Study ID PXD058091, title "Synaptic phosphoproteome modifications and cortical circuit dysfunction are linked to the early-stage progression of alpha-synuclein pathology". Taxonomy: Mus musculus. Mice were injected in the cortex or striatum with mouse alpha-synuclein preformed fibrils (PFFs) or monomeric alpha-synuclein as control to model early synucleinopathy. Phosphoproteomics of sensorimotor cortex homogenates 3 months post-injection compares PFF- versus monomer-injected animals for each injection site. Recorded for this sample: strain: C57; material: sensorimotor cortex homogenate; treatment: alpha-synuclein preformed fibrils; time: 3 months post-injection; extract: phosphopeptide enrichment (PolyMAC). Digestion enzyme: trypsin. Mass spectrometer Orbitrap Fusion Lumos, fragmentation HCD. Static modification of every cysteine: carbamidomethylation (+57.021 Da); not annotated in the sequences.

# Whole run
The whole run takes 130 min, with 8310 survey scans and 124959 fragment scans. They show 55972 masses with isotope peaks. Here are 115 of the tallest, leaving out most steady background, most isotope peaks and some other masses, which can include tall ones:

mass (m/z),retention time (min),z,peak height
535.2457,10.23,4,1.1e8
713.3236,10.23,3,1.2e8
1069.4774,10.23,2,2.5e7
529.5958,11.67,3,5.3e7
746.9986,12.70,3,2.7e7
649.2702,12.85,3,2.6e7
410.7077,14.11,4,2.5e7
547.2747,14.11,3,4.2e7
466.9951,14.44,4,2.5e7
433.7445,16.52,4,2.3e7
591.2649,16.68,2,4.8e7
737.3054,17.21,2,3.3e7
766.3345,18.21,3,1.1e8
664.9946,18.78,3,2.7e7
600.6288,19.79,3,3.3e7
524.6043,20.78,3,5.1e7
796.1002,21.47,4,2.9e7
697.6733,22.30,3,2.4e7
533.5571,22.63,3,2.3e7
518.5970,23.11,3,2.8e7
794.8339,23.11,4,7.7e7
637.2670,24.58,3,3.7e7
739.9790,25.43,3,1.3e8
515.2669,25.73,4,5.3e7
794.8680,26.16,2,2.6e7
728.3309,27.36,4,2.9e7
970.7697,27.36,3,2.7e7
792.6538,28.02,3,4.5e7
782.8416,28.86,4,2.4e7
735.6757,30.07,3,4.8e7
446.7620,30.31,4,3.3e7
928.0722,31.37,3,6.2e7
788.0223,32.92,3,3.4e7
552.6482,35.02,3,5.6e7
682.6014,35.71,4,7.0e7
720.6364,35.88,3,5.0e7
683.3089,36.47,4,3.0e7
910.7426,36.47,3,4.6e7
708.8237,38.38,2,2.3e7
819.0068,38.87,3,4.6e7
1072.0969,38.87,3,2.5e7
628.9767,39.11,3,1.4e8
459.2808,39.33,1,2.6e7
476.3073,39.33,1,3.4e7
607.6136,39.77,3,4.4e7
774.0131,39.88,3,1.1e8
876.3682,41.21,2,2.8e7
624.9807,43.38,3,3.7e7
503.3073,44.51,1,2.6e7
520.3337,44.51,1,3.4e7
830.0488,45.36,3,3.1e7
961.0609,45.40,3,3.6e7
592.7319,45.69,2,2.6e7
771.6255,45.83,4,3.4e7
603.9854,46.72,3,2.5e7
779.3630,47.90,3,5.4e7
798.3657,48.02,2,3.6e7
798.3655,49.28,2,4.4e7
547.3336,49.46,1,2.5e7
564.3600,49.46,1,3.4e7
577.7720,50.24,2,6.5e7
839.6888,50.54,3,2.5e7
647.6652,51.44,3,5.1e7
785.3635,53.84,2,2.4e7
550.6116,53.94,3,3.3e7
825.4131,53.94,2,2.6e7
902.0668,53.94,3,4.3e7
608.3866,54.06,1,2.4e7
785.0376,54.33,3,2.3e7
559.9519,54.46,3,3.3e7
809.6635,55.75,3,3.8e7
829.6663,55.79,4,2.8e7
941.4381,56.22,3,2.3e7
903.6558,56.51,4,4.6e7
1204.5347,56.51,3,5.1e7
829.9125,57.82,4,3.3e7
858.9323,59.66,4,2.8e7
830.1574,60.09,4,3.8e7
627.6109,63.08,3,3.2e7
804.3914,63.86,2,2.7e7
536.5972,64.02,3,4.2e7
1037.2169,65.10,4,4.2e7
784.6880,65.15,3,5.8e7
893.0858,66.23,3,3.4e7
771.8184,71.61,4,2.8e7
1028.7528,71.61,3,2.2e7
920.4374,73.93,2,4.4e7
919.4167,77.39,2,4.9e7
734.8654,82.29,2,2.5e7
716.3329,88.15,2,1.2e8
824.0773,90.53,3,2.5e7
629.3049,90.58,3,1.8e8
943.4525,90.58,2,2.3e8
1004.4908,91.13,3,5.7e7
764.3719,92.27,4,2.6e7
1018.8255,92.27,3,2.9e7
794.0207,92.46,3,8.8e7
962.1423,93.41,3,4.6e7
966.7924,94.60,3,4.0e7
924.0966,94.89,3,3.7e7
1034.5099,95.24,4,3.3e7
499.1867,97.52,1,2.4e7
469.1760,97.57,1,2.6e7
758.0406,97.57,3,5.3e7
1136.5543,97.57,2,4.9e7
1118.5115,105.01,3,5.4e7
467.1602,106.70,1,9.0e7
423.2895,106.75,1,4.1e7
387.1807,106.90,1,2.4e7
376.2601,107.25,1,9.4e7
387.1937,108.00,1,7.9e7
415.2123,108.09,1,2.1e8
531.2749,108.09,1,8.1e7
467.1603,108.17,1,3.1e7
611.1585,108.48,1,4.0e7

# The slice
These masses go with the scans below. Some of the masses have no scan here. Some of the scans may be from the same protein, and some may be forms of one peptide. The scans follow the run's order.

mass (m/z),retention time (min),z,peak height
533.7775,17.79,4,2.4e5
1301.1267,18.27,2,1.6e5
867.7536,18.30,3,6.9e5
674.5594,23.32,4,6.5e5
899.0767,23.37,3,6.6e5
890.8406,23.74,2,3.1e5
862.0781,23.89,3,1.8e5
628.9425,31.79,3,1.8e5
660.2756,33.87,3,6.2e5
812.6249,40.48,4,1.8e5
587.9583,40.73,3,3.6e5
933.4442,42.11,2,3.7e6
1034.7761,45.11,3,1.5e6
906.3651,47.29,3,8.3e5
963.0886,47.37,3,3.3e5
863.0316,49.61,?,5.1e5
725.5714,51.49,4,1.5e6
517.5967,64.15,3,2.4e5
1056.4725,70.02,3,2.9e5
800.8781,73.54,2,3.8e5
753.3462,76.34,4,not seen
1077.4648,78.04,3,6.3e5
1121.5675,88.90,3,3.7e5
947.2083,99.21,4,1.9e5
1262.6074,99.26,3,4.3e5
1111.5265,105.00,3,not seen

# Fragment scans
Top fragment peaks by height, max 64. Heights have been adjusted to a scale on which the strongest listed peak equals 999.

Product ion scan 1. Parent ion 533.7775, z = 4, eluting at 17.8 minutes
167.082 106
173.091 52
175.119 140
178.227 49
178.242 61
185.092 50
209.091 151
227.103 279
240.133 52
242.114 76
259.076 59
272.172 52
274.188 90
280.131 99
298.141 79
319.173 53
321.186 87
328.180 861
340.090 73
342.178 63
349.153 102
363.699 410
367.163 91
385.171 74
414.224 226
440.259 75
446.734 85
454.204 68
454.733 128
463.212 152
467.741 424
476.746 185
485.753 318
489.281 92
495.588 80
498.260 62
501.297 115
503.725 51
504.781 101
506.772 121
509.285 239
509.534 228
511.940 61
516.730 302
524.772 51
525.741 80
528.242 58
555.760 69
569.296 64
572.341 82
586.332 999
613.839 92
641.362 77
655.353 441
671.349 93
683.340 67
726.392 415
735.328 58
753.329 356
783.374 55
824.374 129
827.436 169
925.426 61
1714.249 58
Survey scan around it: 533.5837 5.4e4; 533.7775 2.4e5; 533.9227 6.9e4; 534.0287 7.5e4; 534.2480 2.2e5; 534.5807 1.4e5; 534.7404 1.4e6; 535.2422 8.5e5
Match: no reliable match

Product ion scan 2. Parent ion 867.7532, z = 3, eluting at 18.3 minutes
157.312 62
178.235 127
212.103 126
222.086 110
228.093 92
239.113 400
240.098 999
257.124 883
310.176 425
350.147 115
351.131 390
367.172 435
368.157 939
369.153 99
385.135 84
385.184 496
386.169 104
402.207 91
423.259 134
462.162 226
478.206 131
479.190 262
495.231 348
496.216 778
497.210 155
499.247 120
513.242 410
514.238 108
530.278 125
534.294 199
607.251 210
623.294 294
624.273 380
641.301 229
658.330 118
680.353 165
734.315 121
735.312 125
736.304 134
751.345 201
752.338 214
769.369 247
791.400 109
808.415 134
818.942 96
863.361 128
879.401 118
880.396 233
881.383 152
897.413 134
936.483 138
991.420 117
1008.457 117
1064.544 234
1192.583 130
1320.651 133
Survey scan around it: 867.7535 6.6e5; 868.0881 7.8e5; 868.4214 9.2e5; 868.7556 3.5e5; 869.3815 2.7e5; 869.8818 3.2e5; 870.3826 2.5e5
Match: QQQQQQQQQQQQQQQEQLYK, 0.99
Fragment ions: b(2)-H2O at 239.113 | b(2)-NH3 at 240.098 | b(2) at 257.124 | y(2) at 310.176 | b(3)-H2O at 367.172 | b(3)-NH3 at 368.157 | b(3) at 385.184 | int. QQE at 386.169 | y(3) at 423.259 | b(4)-H2O at 495.231 | b(4)-NH3 at 496.216 | b(4) at 513.242 | y(4)-NH3 at 534.294 | b(5)-H2O at 623.294 | b(5)-NH3 at 624.273 | b(5) at 641.301 | y(5) at 680.353 | b(6)-H2O at 751.345 | b(6)-NH3 at 752.338 | b(6) at 769.369 | y(6)-NH3 at 791.400 | y(6) at 808.415 | b(7)-H2O at 879.401 | b(7)-NH3 at 880.396 | b(7) at 897.413 | y(7) at 936.483 | b(8)-NH3 at 1008.457 | y(8) at 1064.544 | y(9) at 1192.583 | y(10) at 1320.651

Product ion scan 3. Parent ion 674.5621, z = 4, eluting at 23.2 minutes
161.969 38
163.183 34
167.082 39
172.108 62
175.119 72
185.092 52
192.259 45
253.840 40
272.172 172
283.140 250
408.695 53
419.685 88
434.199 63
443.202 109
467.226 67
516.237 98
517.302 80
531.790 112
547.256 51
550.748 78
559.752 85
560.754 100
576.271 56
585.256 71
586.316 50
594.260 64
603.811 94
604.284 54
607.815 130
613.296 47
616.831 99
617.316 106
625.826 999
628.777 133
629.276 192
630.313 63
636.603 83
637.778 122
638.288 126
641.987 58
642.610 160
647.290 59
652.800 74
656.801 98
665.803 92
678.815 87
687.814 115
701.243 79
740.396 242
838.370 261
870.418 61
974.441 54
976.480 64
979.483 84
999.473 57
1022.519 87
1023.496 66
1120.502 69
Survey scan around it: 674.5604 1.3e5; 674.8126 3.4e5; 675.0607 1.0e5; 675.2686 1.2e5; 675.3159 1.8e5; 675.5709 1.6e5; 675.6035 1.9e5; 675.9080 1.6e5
Match: GAHAHSGPTSAGSSSVPSPGQPGS[+79.9663]PSVSK, 0.85; or anything else, 0.15
Fragment ions: int. PGQ at 283.140 | b(9)²⁺ at 408.695 | y(8)²⁺ at 419.685 | b(10)-H2O²⁺ at 443.202 | int. PSPGQ at 467.226 | b(12)²⁺ at 516.237 | y(5) at 517.302 | b(13)-H2O²⁺ at 550.748 | b(13)²⁺ at 559.752 | y(11)²⁺ at 560.754 | y(6)-H3PO4 at 586.316 | b(14)-H2O²⁺ at 594.260 | y(13)-H3PO4²⁺ at 603.811 | b(15)-H2O²⁺ at 637.778 | y(13)²⁺ at 652.800 | y(8)-H3PO4 at 740.396 | y(8) at 838.370 | b(11) at 974.441 | y(11)-H3PO4 at 1022.519 | y(11) at 1120.502

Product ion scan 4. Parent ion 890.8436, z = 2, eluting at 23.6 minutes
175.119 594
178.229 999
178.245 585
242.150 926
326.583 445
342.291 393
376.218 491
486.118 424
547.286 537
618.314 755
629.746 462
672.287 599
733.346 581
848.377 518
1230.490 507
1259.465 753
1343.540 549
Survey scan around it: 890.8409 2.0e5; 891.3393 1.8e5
Match: AAVLS[+79.9663]DS[+79.9663]EDDAGNASAK, 0.90
Fragment ions: b(3) at 242.150 | y(4) at 376.218 | y(6) at 547.286 | y(7) at 618.314 | y(8) at 733.346 | y(9) at 848.377 | y(12) at 1259.465

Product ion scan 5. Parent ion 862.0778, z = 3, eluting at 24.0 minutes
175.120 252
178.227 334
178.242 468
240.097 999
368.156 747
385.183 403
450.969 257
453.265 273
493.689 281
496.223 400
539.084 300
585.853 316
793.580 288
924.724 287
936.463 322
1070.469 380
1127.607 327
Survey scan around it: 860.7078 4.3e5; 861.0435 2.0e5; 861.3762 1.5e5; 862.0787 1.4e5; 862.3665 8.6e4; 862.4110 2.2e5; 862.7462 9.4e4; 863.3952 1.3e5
Compared with scan 2, the neutral mass is about 17.03 Da lighter. Recurring here: that scan's y(7). Moved by the same mass: that scan's b(2) to 240.097, b(3) to 368.156, b(4) to 496.223.
Match: [-17.0265]-QQQQQQQQQQQQQQQEQLYK, 0.60; or anything else, 0.40
Fragment ions: b(2) at 240.097 | b(3) at 368.156 | int. QQQ at 385.183 | b(4) at 496.223 | y(7) at 936.463

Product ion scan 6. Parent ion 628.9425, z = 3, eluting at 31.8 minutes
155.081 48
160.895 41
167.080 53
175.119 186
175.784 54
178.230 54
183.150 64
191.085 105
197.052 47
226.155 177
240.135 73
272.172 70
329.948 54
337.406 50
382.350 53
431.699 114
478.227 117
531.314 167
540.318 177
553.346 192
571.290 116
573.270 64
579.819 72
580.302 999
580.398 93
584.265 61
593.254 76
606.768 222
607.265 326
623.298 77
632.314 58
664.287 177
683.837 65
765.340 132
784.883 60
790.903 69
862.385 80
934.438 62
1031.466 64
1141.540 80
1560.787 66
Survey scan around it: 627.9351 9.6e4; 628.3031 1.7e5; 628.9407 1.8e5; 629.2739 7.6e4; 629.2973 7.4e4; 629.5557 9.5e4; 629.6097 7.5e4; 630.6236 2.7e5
Match: SMSDPKPLS[+79.9663]PTADESSR, 0.90; or SMS[+79.9663]DPKPLSPTADESSR, 0.05
Fragment ions (top candidate): y(1) at 175.119 | a(2) at 191.085 | y(8)²⁺ at 431.699 | y(4) at 478.227 | y(5) at 593.254 | y(6) at 664.287 | y(7) at 765.340 | y(15)-H3PO4²⁺ at 784.883 | y(8) at 862.385 | y(11)-H3PO4 at 1141.540

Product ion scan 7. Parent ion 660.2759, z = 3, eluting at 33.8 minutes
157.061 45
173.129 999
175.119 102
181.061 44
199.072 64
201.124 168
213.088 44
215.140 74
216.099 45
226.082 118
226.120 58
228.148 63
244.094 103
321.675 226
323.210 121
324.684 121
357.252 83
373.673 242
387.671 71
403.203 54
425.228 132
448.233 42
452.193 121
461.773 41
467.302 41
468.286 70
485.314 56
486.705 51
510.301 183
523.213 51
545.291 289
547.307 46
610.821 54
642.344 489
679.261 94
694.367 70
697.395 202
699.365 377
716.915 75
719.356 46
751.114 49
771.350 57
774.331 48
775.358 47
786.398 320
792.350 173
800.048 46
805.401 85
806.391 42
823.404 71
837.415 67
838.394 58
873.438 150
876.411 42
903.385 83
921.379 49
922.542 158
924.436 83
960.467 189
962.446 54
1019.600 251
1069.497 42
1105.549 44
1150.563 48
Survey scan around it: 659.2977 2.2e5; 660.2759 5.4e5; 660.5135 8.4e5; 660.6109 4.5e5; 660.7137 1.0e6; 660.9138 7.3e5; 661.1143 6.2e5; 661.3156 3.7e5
Match: RAS[+79.9663]QS[+79.9663]SLESSSGPPCIR, 0.45; or RAS[+79.9663]QSS[+79.9663]LESSSGPPCIR, 0.45
Fragment ions (top candidate): y(1) at 175.119 | b(2) at 228.148 | y(5)²⁺ at 321.675 | b(4)-H3PO4 at 425.228 | y(3) at 448.233 | y(4) at 545.291 | y(5) at 642.344 | b(6)-H3PO4 at 679.261 | y(6) at 699.365 | y(7) at 786.398 | b(7)-H3PO4 at 792.350 | y(8) at 873.438 | b(8)-H3PO4 at 921.379 | y(9) at 960.467

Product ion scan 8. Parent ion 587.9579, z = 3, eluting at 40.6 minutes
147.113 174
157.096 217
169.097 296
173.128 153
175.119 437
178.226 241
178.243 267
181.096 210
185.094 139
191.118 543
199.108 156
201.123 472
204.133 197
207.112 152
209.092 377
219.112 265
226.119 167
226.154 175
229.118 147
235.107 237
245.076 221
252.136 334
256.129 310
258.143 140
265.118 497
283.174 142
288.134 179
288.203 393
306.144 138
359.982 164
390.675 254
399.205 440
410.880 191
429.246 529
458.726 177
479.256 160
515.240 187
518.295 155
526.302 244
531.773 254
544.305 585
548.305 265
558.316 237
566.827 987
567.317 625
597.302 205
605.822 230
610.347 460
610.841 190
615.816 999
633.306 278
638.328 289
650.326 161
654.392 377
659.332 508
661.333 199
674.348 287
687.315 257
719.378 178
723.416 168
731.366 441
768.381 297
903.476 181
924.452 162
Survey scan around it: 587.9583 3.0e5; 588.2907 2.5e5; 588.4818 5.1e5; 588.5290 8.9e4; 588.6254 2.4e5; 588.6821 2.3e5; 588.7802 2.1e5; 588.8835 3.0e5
Match: EPAFSPALQS[+79.9663]PKPQGK, 0.99
Fragment ions: y(1) at 147.113 | a(2) at 199.108 | y(2) at 204.133 | b(2)-H2O at 209.092 | int. SPA at 256.129 | int. AFS-H2O at 288.134 | int. AFS at 306.144 | y(4) at 429.246 | y(10)-H3PO4²⁺ at 518.295 | y(9)²⁺ at 531.773 | y(11)-H3PO4²⁺ at 566.827 | y(12)-H3PO4²⁺ at 610.347 | y(11)²⁺ at 615.816 | y(12)-H2O²⁺ at 650.326 | y(6) at 654.392 | y(12)²⁺ at 659.332 | y(7)-H3PO4 at 723.416 | y(14)²⁺ at 768.381 | b(9)-NH3 at 924.452

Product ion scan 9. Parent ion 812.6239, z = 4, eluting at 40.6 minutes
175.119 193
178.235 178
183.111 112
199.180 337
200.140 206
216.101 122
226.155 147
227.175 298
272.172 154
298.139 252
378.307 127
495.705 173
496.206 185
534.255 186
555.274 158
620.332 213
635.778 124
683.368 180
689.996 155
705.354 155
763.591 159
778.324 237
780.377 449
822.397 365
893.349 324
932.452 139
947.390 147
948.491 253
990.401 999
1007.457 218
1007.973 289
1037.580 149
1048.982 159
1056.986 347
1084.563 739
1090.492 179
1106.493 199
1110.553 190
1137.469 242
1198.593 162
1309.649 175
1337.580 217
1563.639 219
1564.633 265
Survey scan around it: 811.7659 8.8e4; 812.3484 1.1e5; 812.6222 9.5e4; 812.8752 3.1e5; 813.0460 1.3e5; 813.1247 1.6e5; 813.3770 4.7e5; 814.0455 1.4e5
Match: AKPLS[+79.9663]PEAQPKEEAKPEAEFPDEDEETR, 0.90
Fragment ions: y(1) at 175.119 | b(2)-NH3 at 183.111 | b(2) at 200.140 | int. PEA at 298.139 | y(8)²⁺ at 495.705 | y(8)²⁺ 13C at 496.206 | y(4) at 534.255 | int. PKEEA at 555.274 | int. PKEEAK at 683.368 | y(6) at 778.324 | y(7) at 893.349 | y(8) at 990.401 | y(9) at 1137.469 | y(13) at 1563.639 | y(13) 13C at 1564.633

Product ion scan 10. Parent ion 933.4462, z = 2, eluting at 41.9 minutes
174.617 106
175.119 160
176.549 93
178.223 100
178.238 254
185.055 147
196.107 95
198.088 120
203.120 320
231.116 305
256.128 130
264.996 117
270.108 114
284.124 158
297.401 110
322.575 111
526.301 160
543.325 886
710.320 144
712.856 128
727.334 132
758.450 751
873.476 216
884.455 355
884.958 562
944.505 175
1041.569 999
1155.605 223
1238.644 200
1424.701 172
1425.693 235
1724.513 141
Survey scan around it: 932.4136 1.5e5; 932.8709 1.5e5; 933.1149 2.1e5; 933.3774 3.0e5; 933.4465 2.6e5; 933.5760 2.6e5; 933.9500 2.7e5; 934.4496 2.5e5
Match: VMLGET[+79.9663]NPADSKPGTIR, 0.99
Fragment ions: y(1) at 175.119 | a(2) at 203.120 | b(2) at 231.116 | int. PGT at 256.128 | int. PAD at 284.124 | y(5)-NH3 at 526.301 | y(5) at 543.325 | y(14)-H3PO4²⁺ at 712.856 | b(7)-H3PO4 at 727.334 | y(7) at 758.450 | y(8) at 873.476 | parent-H3PO4²⁺ at 884.455 | parent-H3PO4²⁺ 13C at 884.958 | y(9) at 944.505 | y(10) at 1041.569 | y(11) at 1155.605 | y(12)-H3PO4 at 1238.644 | y(14)-H3PO4 at 1424.701 | y(14)-H3PO4 13C at 1425.693

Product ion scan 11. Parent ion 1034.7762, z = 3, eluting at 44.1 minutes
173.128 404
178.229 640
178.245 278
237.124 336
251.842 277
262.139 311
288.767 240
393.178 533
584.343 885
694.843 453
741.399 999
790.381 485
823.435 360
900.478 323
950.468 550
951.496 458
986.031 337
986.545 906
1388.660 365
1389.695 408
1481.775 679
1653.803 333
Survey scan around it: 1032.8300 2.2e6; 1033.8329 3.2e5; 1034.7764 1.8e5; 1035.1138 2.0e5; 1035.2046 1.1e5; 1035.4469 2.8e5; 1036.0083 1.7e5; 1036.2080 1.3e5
Match: GGSLGCQTETDPDTQS[+79.9663]PPYMGATSPPKDK, 0.35; or GGSLGCQTET[+79.9663]DPDTQSPPYMGATSPPKDK, 0.05; or GGS[+79.9663]LGCQTETDPDTQSPPYMGATSPPKDK, 0.05; or GGSLGCQT[+79.9663]ETDPDTQSPPYMGATSPPKDK, 0.05; or anything else, 0.50
Fragment ions (top candidate): y(2) at 262.139 | y(5) at 584.343 | y(13)²⁺ at 694.843 | y(9) at 900.478

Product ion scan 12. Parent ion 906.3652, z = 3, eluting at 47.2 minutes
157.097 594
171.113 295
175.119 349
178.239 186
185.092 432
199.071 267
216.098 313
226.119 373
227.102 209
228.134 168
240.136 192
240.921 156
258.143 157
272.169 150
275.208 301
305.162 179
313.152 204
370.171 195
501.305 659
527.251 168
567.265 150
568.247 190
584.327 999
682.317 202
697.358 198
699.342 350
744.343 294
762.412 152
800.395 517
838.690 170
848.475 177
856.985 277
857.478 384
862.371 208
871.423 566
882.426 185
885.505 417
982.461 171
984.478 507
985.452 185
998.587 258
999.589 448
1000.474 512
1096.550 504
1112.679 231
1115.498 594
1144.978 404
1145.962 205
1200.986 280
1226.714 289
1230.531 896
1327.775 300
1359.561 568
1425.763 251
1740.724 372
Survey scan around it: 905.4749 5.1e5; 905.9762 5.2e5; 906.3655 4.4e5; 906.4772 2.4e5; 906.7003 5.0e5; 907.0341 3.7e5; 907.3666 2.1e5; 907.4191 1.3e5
Match: SPQGSSES[+79.9663]TSSDKEDDEATDYVFR, 0.25; or SPQGSS[+79.9663]ESTSSDKEDDEATDYVFR, 0.20; or SPQGSSESTS[+79.9663]SDKEDDEATDYVFR, 0.15; or SPQGSSEST[+79.9663]SSDKEDDEATDYVFR, 0.10; or anything else, 0.30
Fragment ions (top candidate): a(2) at 157.097 | y(1) at 175.119 | b(2) at 185.092 | int. PQ at 226.119 | int. KE-H2O at 240.136 | int. KE at 258.143 | y(2)-NH3 at 305.162 | b(3) at 313.152 | b(4) at 370.171 | y(4) at 584.327 | y(5)-NH3 at 682.317 | y(5) at 699.342 | y(12)²⁺ at 744.343 | y(6) at 800.395 | y(7) at 871.423 | y(8)-H2O at 982.461 | y(8) at 1000.474 | y(9) at 1115.498 | y(10) at 1230.531 | y(11) at 1359.561

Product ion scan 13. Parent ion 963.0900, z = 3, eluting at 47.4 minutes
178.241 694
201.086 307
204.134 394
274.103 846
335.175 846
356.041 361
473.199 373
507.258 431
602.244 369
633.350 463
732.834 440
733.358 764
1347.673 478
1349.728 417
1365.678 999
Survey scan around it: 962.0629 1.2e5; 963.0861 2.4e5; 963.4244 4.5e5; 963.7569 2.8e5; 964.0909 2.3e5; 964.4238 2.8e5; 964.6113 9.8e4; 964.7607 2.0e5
Match: SGETNGYLDGTQAEPAAGPRT[+79.9663]PETAMGK selected as M+1, 0.50; or anything else, 0.50
Fragment ions: int. AE at 201.086 | y(2) at 204.134 | b(3) at 274.103 | y(3) at 335.175 | y(5) at 507.258 | y(7) at 733.358

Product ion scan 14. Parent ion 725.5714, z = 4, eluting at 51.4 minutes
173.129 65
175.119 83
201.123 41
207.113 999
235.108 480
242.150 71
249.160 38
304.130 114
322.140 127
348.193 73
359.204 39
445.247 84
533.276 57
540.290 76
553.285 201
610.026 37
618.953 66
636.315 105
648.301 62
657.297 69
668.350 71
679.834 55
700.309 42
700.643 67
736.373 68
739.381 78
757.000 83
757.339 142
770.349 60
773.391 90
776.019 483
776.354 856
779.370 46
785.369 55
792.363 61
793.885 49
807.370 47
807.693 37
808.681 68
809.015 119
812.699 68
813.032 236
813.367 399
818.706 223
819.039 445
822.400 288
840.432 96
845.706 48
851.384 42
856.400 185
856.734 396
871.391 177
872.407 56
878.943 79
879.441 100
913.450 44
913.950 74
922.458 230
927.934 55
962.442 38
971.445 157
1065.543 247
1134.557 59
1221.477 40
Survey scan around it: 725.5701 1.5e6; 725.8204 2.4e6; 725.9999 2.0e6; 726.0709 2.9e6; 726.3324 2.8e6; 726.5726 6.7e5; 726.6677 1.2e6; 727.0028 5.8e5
Match: AYLQGVAEDRDYMS[+79.9663]DSEVSSTRPSR, 0.75; or AYLQGVAEDRDY[+79.9663]MSDSEVSSTRPSR, 0.15
Fragment ions (top candidate): y(1) at 175.119 | a(2) at 207.113 | b(2) at 235.108 | b(3) at 348.193 | y(3) at 359.204 | y(8)²⁺ at 445.247 | b(5) at 533.276 | y(10)²⁺ at 553.285 | y(7)-NH3 at 773.391 | y(14)-H3PO4²⁺ at 792.363 | y(21)³⁺ at 808.681 | y(21)³⁺ 13C at 809.015 | y(16)-H3PO4²⁺ at 927.934

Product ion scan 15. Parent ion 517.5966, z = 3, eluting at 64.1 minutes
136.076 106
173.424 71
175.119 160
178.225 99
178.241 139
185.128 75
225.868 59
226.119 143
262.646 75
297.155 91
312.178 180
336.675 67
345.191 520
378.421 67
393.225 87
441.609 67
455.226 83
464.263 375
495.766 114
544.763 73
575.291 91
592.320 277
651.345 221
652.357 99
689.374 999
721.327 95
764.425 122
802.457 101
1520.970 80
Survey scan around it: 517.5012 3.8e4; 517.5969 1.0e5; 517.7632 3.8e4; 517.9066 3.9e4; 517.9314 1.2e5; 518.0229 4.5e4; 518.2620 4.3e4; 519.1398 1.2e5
Match: LASNS[+79.9663]PVLPQAFAR, 0.80; or LAS[+79.9663]NSPVLPQAFAR, 0.20
Fragment ions (top candidate): y(1) at 175.119 | b(2) at 185.128 | int. PQ at 226.119 | int. PQA at 297.155 | y(6)-NH3²⁺ at 336.675 | y(6)²⁺ at 345.191 | y(3) at 393.225 | b(5)-H3PO4 at 455.226 | y(4) at 464.263 | y(5)-NH3 at 575.291 | y(5) at 592.320 | b(7)-H3PO4 at 651.345 | y(6) at 689.374 | b(8)-H3PO4 at 764.425 | y(7) at 802.457

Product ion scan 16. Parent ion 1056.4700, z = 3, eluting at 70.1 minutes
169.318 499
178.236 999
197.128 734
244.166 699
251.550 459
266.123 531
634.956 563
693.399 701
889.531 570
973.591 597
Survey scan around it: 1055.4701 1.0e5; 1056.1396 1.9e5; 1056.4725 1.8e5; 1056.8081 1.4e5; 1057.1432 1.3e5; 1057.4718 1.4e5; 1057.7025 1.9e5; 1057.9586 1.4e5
Match: LTESM[+15.9949]TNVLEGDSMDQDVES[+79.9663]PVAIHQPK selected as M+1, 0.20; or LT[+79.9663]ESM[+15.9949]TNVLEGDSMDQDVESPVAIHQPK selected as M+1, 0.15; or LT[+79.9663]ESMTNVLEGDSM[+15.9949]DQDVESPVAIHQPK selected as M+1, 0.10; or anything else, 0.55
Fragment ions (top candidate): b(2)-H2O at 197.128 | y(2) at 244.166 | int. HQ at 266.123 | y(6) at 693.399 | y(8) at 889.531

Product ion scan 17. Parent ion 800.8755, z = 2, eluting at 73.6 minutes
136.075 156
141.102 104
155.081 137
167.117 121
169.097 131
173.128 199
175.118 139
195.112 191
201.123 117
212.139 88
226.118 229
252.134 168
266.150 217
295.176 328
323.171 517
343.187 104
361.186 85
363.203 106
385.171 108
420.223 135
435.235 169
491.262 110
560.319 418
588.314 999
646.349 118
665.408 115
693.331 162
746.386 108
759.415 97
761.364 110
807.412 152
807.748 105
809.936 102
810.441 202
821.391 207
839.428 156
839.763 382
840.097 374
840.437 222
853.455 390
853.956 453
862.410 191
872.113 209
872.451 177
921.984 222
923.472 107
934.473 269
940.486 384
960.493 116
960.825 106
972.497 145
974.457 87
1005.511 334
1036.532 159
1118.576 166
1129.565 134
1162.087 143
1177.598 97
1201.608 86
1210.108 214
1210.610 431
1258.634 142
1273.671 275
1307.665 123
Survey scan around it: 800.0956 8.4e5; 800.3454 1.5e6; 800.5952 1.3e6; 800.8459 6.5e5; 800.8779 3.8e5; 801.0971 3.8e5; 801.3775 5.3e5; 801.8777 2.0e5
Match: TVS[+79.9663]DLALQNAFGER, 0.85; or T[+79.9663]VSDLALQNAFGER, 0.15
Fragment ions (top candidate): a(2) at 173.128 | y(1) at 175.118 | b(2) at 201.123 | y(3) at 361.186 | b(4)-H3PO4 at 385.171 | y(6) at 693.331 | b(8)-H3PO4 at 810.441 | y(7) at 821.391 | y(8) at 934.473 | y(9) at 1005.511

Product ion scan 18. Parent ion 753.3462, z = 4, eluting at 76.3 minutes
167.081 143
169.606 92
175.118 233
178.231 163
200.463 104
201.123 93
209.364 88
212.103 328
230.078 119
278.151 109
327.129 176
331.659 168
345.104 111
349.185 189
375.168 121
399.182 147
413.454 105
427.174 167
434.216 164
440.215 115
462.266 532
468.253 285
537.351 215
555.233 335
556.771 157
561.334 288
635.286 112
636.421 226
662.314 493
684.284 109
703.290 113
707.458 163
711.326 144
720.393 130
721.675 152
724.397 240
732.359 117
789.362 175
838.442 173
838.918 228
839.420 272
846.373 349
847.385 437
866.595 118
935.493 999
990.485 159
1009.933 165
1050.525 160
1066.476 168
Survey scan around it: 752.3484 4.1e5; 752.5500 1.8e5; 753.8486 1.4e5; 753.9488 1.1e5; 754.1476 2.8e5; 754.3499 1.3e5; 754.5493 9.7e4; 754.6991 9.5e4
Match: GRIPIVAQNSEEES[+79.9663]PLS[+79.9663]PVGQPMGMAR, 0.60; or GRIPIVAQNS[+79.9663]EEESPLS[+79.9663]PVGQPMGMAR, 0.25; or anything else, 0.15
Fragment ions (top candidate): y(1) at 175.118 | y(6)²⁺ at 331.659 | y(4) at 434.216 | b(5) at 537.351 | y(11)-H3PO4²⁺ at 556.771 | b(6) at 636.421 | y(6) at 662.314 | b(7) at 707.458 | y(8) at 847.385

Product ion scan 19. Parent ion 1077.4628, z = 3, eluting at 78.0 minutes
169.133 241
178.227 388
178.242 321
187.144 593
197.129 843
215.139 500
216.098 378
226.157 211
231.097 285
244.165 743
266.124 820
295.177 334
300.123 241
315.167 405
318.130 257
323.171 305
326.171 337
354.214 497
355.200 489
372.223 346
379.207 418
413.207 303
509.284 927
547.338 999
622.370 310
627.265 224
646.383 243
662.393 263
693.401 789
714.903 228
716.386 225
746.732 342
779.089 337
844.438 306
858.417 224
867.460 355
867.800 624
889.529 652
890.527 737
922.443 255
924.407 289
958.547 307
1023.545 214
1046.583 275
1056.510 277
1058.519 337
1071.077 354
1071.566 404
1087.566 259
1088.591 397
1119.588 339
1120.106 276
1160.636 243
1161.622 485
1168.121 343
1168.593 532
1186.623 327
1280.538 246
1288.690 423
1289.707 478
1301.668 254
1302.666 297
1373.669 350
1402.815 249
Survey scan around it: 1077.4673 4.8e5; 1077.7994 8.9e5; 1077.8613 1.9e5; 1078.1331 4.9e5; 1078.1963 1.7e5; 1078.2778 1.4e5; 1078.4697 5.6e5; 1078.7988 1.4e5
Match: LTESMTNVLEGDS[+79.9663]MDQDVES[+79.9663]PVAIHQPK, 0.30; or LTESMT[+79.9663]NVLEGDSMDQDVES[+79.9663]PVAIHQPK, 0.30; or LTES[+79.9663]MTNVLEGDSMDQDVES[+79.9663]PVAIHQPK, 0.25; or anything else, 0.15
Fragment ions (top candidate): a(2) at 187.144 | b(2)-H2O at 197.129 | b(2) at 215.139 | y(2)-H2O at 226.157 | y(2) at 244.165 | int. TNV at 315.167 | int. TES at 318.130 | b(3)-H2O at 326.171 | y(3)-H2O at 354.214 | y(3)-NH3 at 355.200 | y(3) at 372.223 | int. IHQ at 379.207 | b(4)-H2O at 413.207 | y(4) at 509.284 | y(5) at 622.370 | y(6) at 693.401 | b(8)-H2O at 858.417 | y(8) at 889.529 | y(8) 13C at 890.527 | y(9)-H3PO4 at 958.547 | y(9) at 1056.510 | y(12)-H3PO4 at 1301.668 | y(12)-H3PO4 13C at 1302.666

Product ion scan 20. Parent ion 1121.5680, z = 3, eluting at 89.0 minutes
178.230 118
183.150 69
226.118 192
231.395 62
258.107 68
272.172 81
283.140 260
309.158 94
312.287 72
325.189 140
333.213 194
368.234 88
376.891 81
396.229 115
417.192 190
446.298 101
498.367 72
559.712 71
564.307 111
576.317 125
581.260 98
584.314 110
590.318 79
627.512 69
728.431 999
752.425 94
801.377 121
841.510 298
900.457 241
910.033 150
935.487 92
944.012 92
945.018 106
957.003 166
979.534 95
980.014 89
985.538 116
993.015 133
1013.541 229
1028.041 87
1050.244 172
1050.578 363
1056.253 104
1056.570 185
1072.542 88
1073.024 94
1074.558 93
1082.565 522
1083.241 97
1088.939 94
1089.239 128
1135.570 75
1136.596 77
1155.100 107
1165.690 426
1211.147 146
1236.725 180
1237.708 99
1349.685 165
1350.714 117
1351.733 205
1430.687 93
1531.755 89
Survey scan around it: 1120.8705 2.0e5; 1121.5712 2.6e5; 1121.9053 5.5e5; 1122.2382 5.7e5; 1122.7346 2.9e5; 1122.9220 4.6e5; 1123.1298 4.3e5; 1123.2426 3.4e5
Match: MERPSISVIS[+79.9663]PTS[+79.9663]PGALKDAPQVLPGQLSVK, 0.80; or MERPSISVIS[+79.9663]PT[+79.9663]SPGALKDAPQVLPGQLSVK, 0.05; or anything else, 0.15
Fragment ions (top candidate): int. PQ at 226.118 | int. PGQ at 283.140 | int. PQV at 325.189 | y(3) at 333.213 | b(3) at 417.192 | y(4) at 446.298 | b(11)-H3PO4²⁺ at 590.318 | y(7) at 728.431 | b(7) at 801.377 | y(8) at 841.510 | b(8) at 900.457 | y(19)²⁺ at 993.015 | b(9) at 1013.541 | b(10)-H3PO4 at 1082.565 | y(11) at 1165.690 | y(12) at 1236.725 | y(13) at 1351.733

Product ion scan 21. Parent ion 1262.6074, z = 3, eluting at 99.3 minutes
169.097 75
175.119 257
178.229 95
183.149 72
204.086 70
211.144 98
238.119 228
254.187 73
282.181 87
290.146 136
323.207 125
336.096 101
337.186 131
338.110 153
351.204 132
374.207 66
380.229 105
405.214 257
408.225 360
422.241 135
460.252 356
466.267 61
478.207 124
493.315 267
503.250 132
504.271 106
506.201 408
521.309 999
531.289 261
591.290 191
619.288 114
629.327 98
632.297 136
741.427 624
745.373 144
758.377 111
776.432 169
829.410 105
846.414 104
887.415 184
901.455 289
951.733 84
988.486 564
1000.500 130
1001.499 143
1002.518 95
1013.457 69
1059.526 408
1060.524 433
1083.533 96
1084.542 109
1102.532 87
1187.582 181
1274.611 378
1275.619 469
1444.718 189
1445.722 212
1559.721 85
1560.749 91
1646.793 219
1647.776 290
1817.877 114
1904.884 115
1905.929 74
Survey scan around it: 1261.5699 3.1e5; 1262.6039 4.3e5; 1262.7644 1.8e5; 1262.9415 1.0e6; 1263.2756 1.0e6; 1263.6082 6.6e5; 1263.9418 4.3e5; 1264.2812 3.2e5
Match: AVS[+79.9663]PAIPSAPLYEEITYSGISDGLSQASCPLAGLDR, 0.99
Fragment ions: int. PA at 169.097 | y(1) at 175.119 | int. IP-CO at 183.149 | int. IP at 211.144 | int. PAI at 282.181 | y(2) at 290.146 | int. S[+79.9663]PA at 336.096 | b(4)-H3PO4 at 337.186 | b(3) at 338.110 | int. PLY at 374.207 | b(5)-H3PO4 at 408.225 | y(4) at 460.252 | int. PAIPS at 466.267 | a(5) at 478.207 | int. PLYE at 503.250 | b(5) at 506.201 | b(6)-H3PO4 at 521.309 | y(5) at 531.289 | a(6) at 591.290 | b(6) at 619.288 | int. PSAPLY at 629.327 | int. PLYEE at 632.297 | y(7) at 741.427 | int. PLYEEI at 745.373 | b(9)-H3PO4 at 776.432 | y(8) at 901.455 | y(9) at 988.486 | y(10) at 1059.526 | y(10) 13C at 1060.524 | b(11) at 1084.542 | y(11) at 1187.582 | y(12) at 1274.611 | y(12) 13C at 1275.619 | y(14) at 1444.718 | y(14) 13C at 1445.722 | y(16) at 1646.793

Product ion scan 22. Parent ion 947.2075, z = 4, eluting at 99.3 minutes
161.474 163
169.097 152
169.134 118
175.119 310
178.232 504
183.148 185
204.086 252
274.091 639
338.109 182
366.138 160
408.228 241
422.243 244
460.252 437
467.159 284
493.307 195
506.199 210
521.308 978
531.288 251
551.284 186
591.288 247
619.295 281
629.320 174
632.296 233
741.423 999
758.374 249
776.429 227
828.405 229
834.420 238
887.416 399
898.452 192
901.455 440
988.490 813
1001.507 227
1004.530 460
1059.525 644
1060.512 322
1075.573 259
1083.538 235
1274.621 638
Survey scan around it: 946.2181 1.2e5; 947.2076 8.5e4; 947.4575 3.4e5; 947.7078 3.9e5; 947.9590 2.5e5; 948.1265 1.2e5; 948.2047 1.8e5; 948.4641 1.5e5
Same neutral mass as scan 21, at another charge and at about the same time. The peaks in common include scan 21's y(1), y(4), y(5), y(7), y(8), y(9), y(10) and y(12).
Match: AVS[+79.9663]PAIPSAPLYEEITYSGISDGLSQASCPLAGLDR, 0.90
Fragment ions: int. PA at 169.097 | y(1) at 175.119 | b(3) at 338.109 | b(5)-H3PO4 at 408.228 | y(4) at 460.252 | b(5) at 506.199 | b(6)-H3PO4 at 521.308 | y(5) at 531.288 | int. PLYEE at 632.296 | y(7) at 741.423 | b(9)-H3PO4 at 776.429 | y(8) at 901.455 | y(9) at 988.490 | y(10) at 1059.525 | y(12) at 1274.621

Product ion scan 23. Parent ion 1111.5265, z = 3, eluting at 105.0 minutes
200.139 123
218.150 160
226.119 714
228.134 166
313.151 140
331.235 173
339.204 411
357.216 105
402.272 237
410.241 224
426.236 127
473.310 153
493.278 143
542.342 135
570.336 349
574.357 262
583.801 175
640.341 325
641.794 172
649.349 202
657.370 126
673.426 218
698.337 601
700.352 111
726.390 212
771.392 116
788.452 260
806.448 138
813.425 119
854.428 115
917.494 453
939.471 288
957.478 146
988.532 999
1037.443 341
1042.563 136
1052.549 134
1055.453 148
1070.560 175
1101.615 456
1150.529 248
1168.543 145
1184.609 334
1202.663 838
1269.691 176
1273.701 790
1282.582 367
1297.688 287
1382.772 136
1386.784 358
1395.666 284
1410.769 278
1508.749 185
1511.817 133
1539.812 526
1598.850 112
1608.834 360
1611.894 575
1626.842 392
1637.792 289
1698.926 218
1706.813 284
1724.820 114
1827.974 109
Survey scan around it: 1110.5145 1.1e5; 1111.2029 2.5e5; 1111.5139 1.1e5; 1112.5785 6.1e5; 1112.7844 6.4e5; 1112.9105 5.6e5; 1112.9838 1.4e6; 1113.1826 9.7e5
Match: unassigned

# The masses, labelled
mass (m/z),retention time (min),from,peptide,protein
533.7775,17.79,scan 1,unknown,-
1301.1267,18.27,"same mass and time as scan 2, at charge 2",QQQQQQQQQQQQQQQEQLYK,Prrc2b
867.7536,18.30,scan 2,QQQQQQQQQQQQQQQEQLYK,Prrc2b
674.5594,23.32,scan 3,GAHAHSGPTSAGSSSVPSPGQPGS[+79.9663]PSVSK,Pclo
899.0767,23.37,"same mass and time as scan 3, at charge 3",GAHAHSGPTSAGSSSVPSPGQPGS[+79.9663]PSVSK,Pclo
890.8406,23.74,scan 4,AAVLS[+79.9663]DS[+79.9663]EDDAGNASAK,Iws1
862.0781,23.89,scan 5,[-17.0265]-QQQQQQQQQQQQQQQEQLYK (uncertain),"Prrc2b, if the peptide is right"
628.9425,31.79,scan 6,SMSDPKPLS[+79.9663]PTADESSR (site uncertain),Pclo
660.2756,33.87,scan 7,RAS[+79.9663]QS[+79.9663]SLESSSGPPCIR (site uncertain),Rims1
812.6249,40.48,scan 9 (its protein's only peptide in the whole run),AKPLS[+79.9663]PEAQPKEEAKPEAEFPDEDEETR,Rbm33 (rests on one peptide)
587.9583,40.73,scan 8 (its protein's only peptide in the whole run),EPAFSPALQS[+79.9663]PKPQGK,Eml1 (rests on one peptide)
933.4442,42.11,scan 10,VMLGET[+79.9663]NPADSKPGTIR,Nme2 (or a close relative)
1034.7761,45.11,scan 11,GGSLGCQTETDPDTQS[+79.9663]PPYMGATSPPKDK (only a guess),"Pclo, if the peptide is right"
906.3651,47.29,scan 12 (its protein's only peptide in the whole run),SPQGSSES[+79.9663]TSSDKEDDEATDYVFR (only a guess),"Sgsm1, if the peptide is right (rests on one peptide)"
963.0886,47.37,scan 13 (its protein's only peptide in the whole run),SGETNGYLDGTQAEPAAGPRT[+79.9663]PETAMGK selected as M+1 (only a guess),"Slc1a4, if the peptide is right (rests on one peptide)"
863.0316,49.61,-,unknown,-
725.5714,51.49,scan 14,AYLQGVAEDRDYMS[+79.9663]DSEVSSTRPSR (site uncertain),Pclo
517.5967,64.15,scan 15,LASNS[+79.9663]PVLPQAFAR (site uncertain),Psmd9
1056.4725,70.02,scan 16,LTESM[+15.9949]TNVLEGDSMDQDVES[+79.9663]PVAIHQPK selected as M+1 (only a guess),"Kcnj6, if the peptide is right"
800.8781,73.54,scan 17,TVS[+79.9663]DLALQNAFGER (site uncertain),Prickle2
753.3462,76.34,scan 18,GRIPIVAQNSEEES[+79.9663]PLS[+79.9663]PVGQPMGMAR (site uncertain),Pclo
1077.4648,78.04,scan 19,LTESMTNVLEGDS[+79.9663]MDQDVES[+79.9663]PVAIHQPK (site uncertain),Kcnj6
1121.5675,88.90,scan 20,MERPSISVIS[+79.9663]PTS[+79.9663]PGALKDAPQVLPGQLSVK (site uncertain),Rims1
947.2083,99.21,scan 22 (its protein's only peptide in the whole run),AVS[+79.9663]PAIPSAPLYEEITYSGISDGLSQASCPLAGLDR,Mgrn1 (rests on one peptide)
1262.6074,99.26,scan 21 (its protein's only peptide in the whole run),AVS[+79.9663]PAIPSAPLYEEITYSGISDGLSQASCPLAGLDR,Mgrn1 (rests on one peptide)
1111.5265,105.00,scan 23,unknown,-

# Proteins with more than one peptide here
- Scans 3, 6, 14 and 18: 4 peptides of Protein piccolo (Pclo, Q9QYX7). These scans cover residues 3608-3624, 3750-3774, 4277-4303 and 4575-4603 of its 5068 residues. Scan 11 may belong here too.
- Scans 7 and 20: 2 peptides of Regulating synaptic membrane exocytosis protein 1 (Rims1, Q99NE5). These scans cover residues 554-584 and 1446-1462 of its 1463 residues.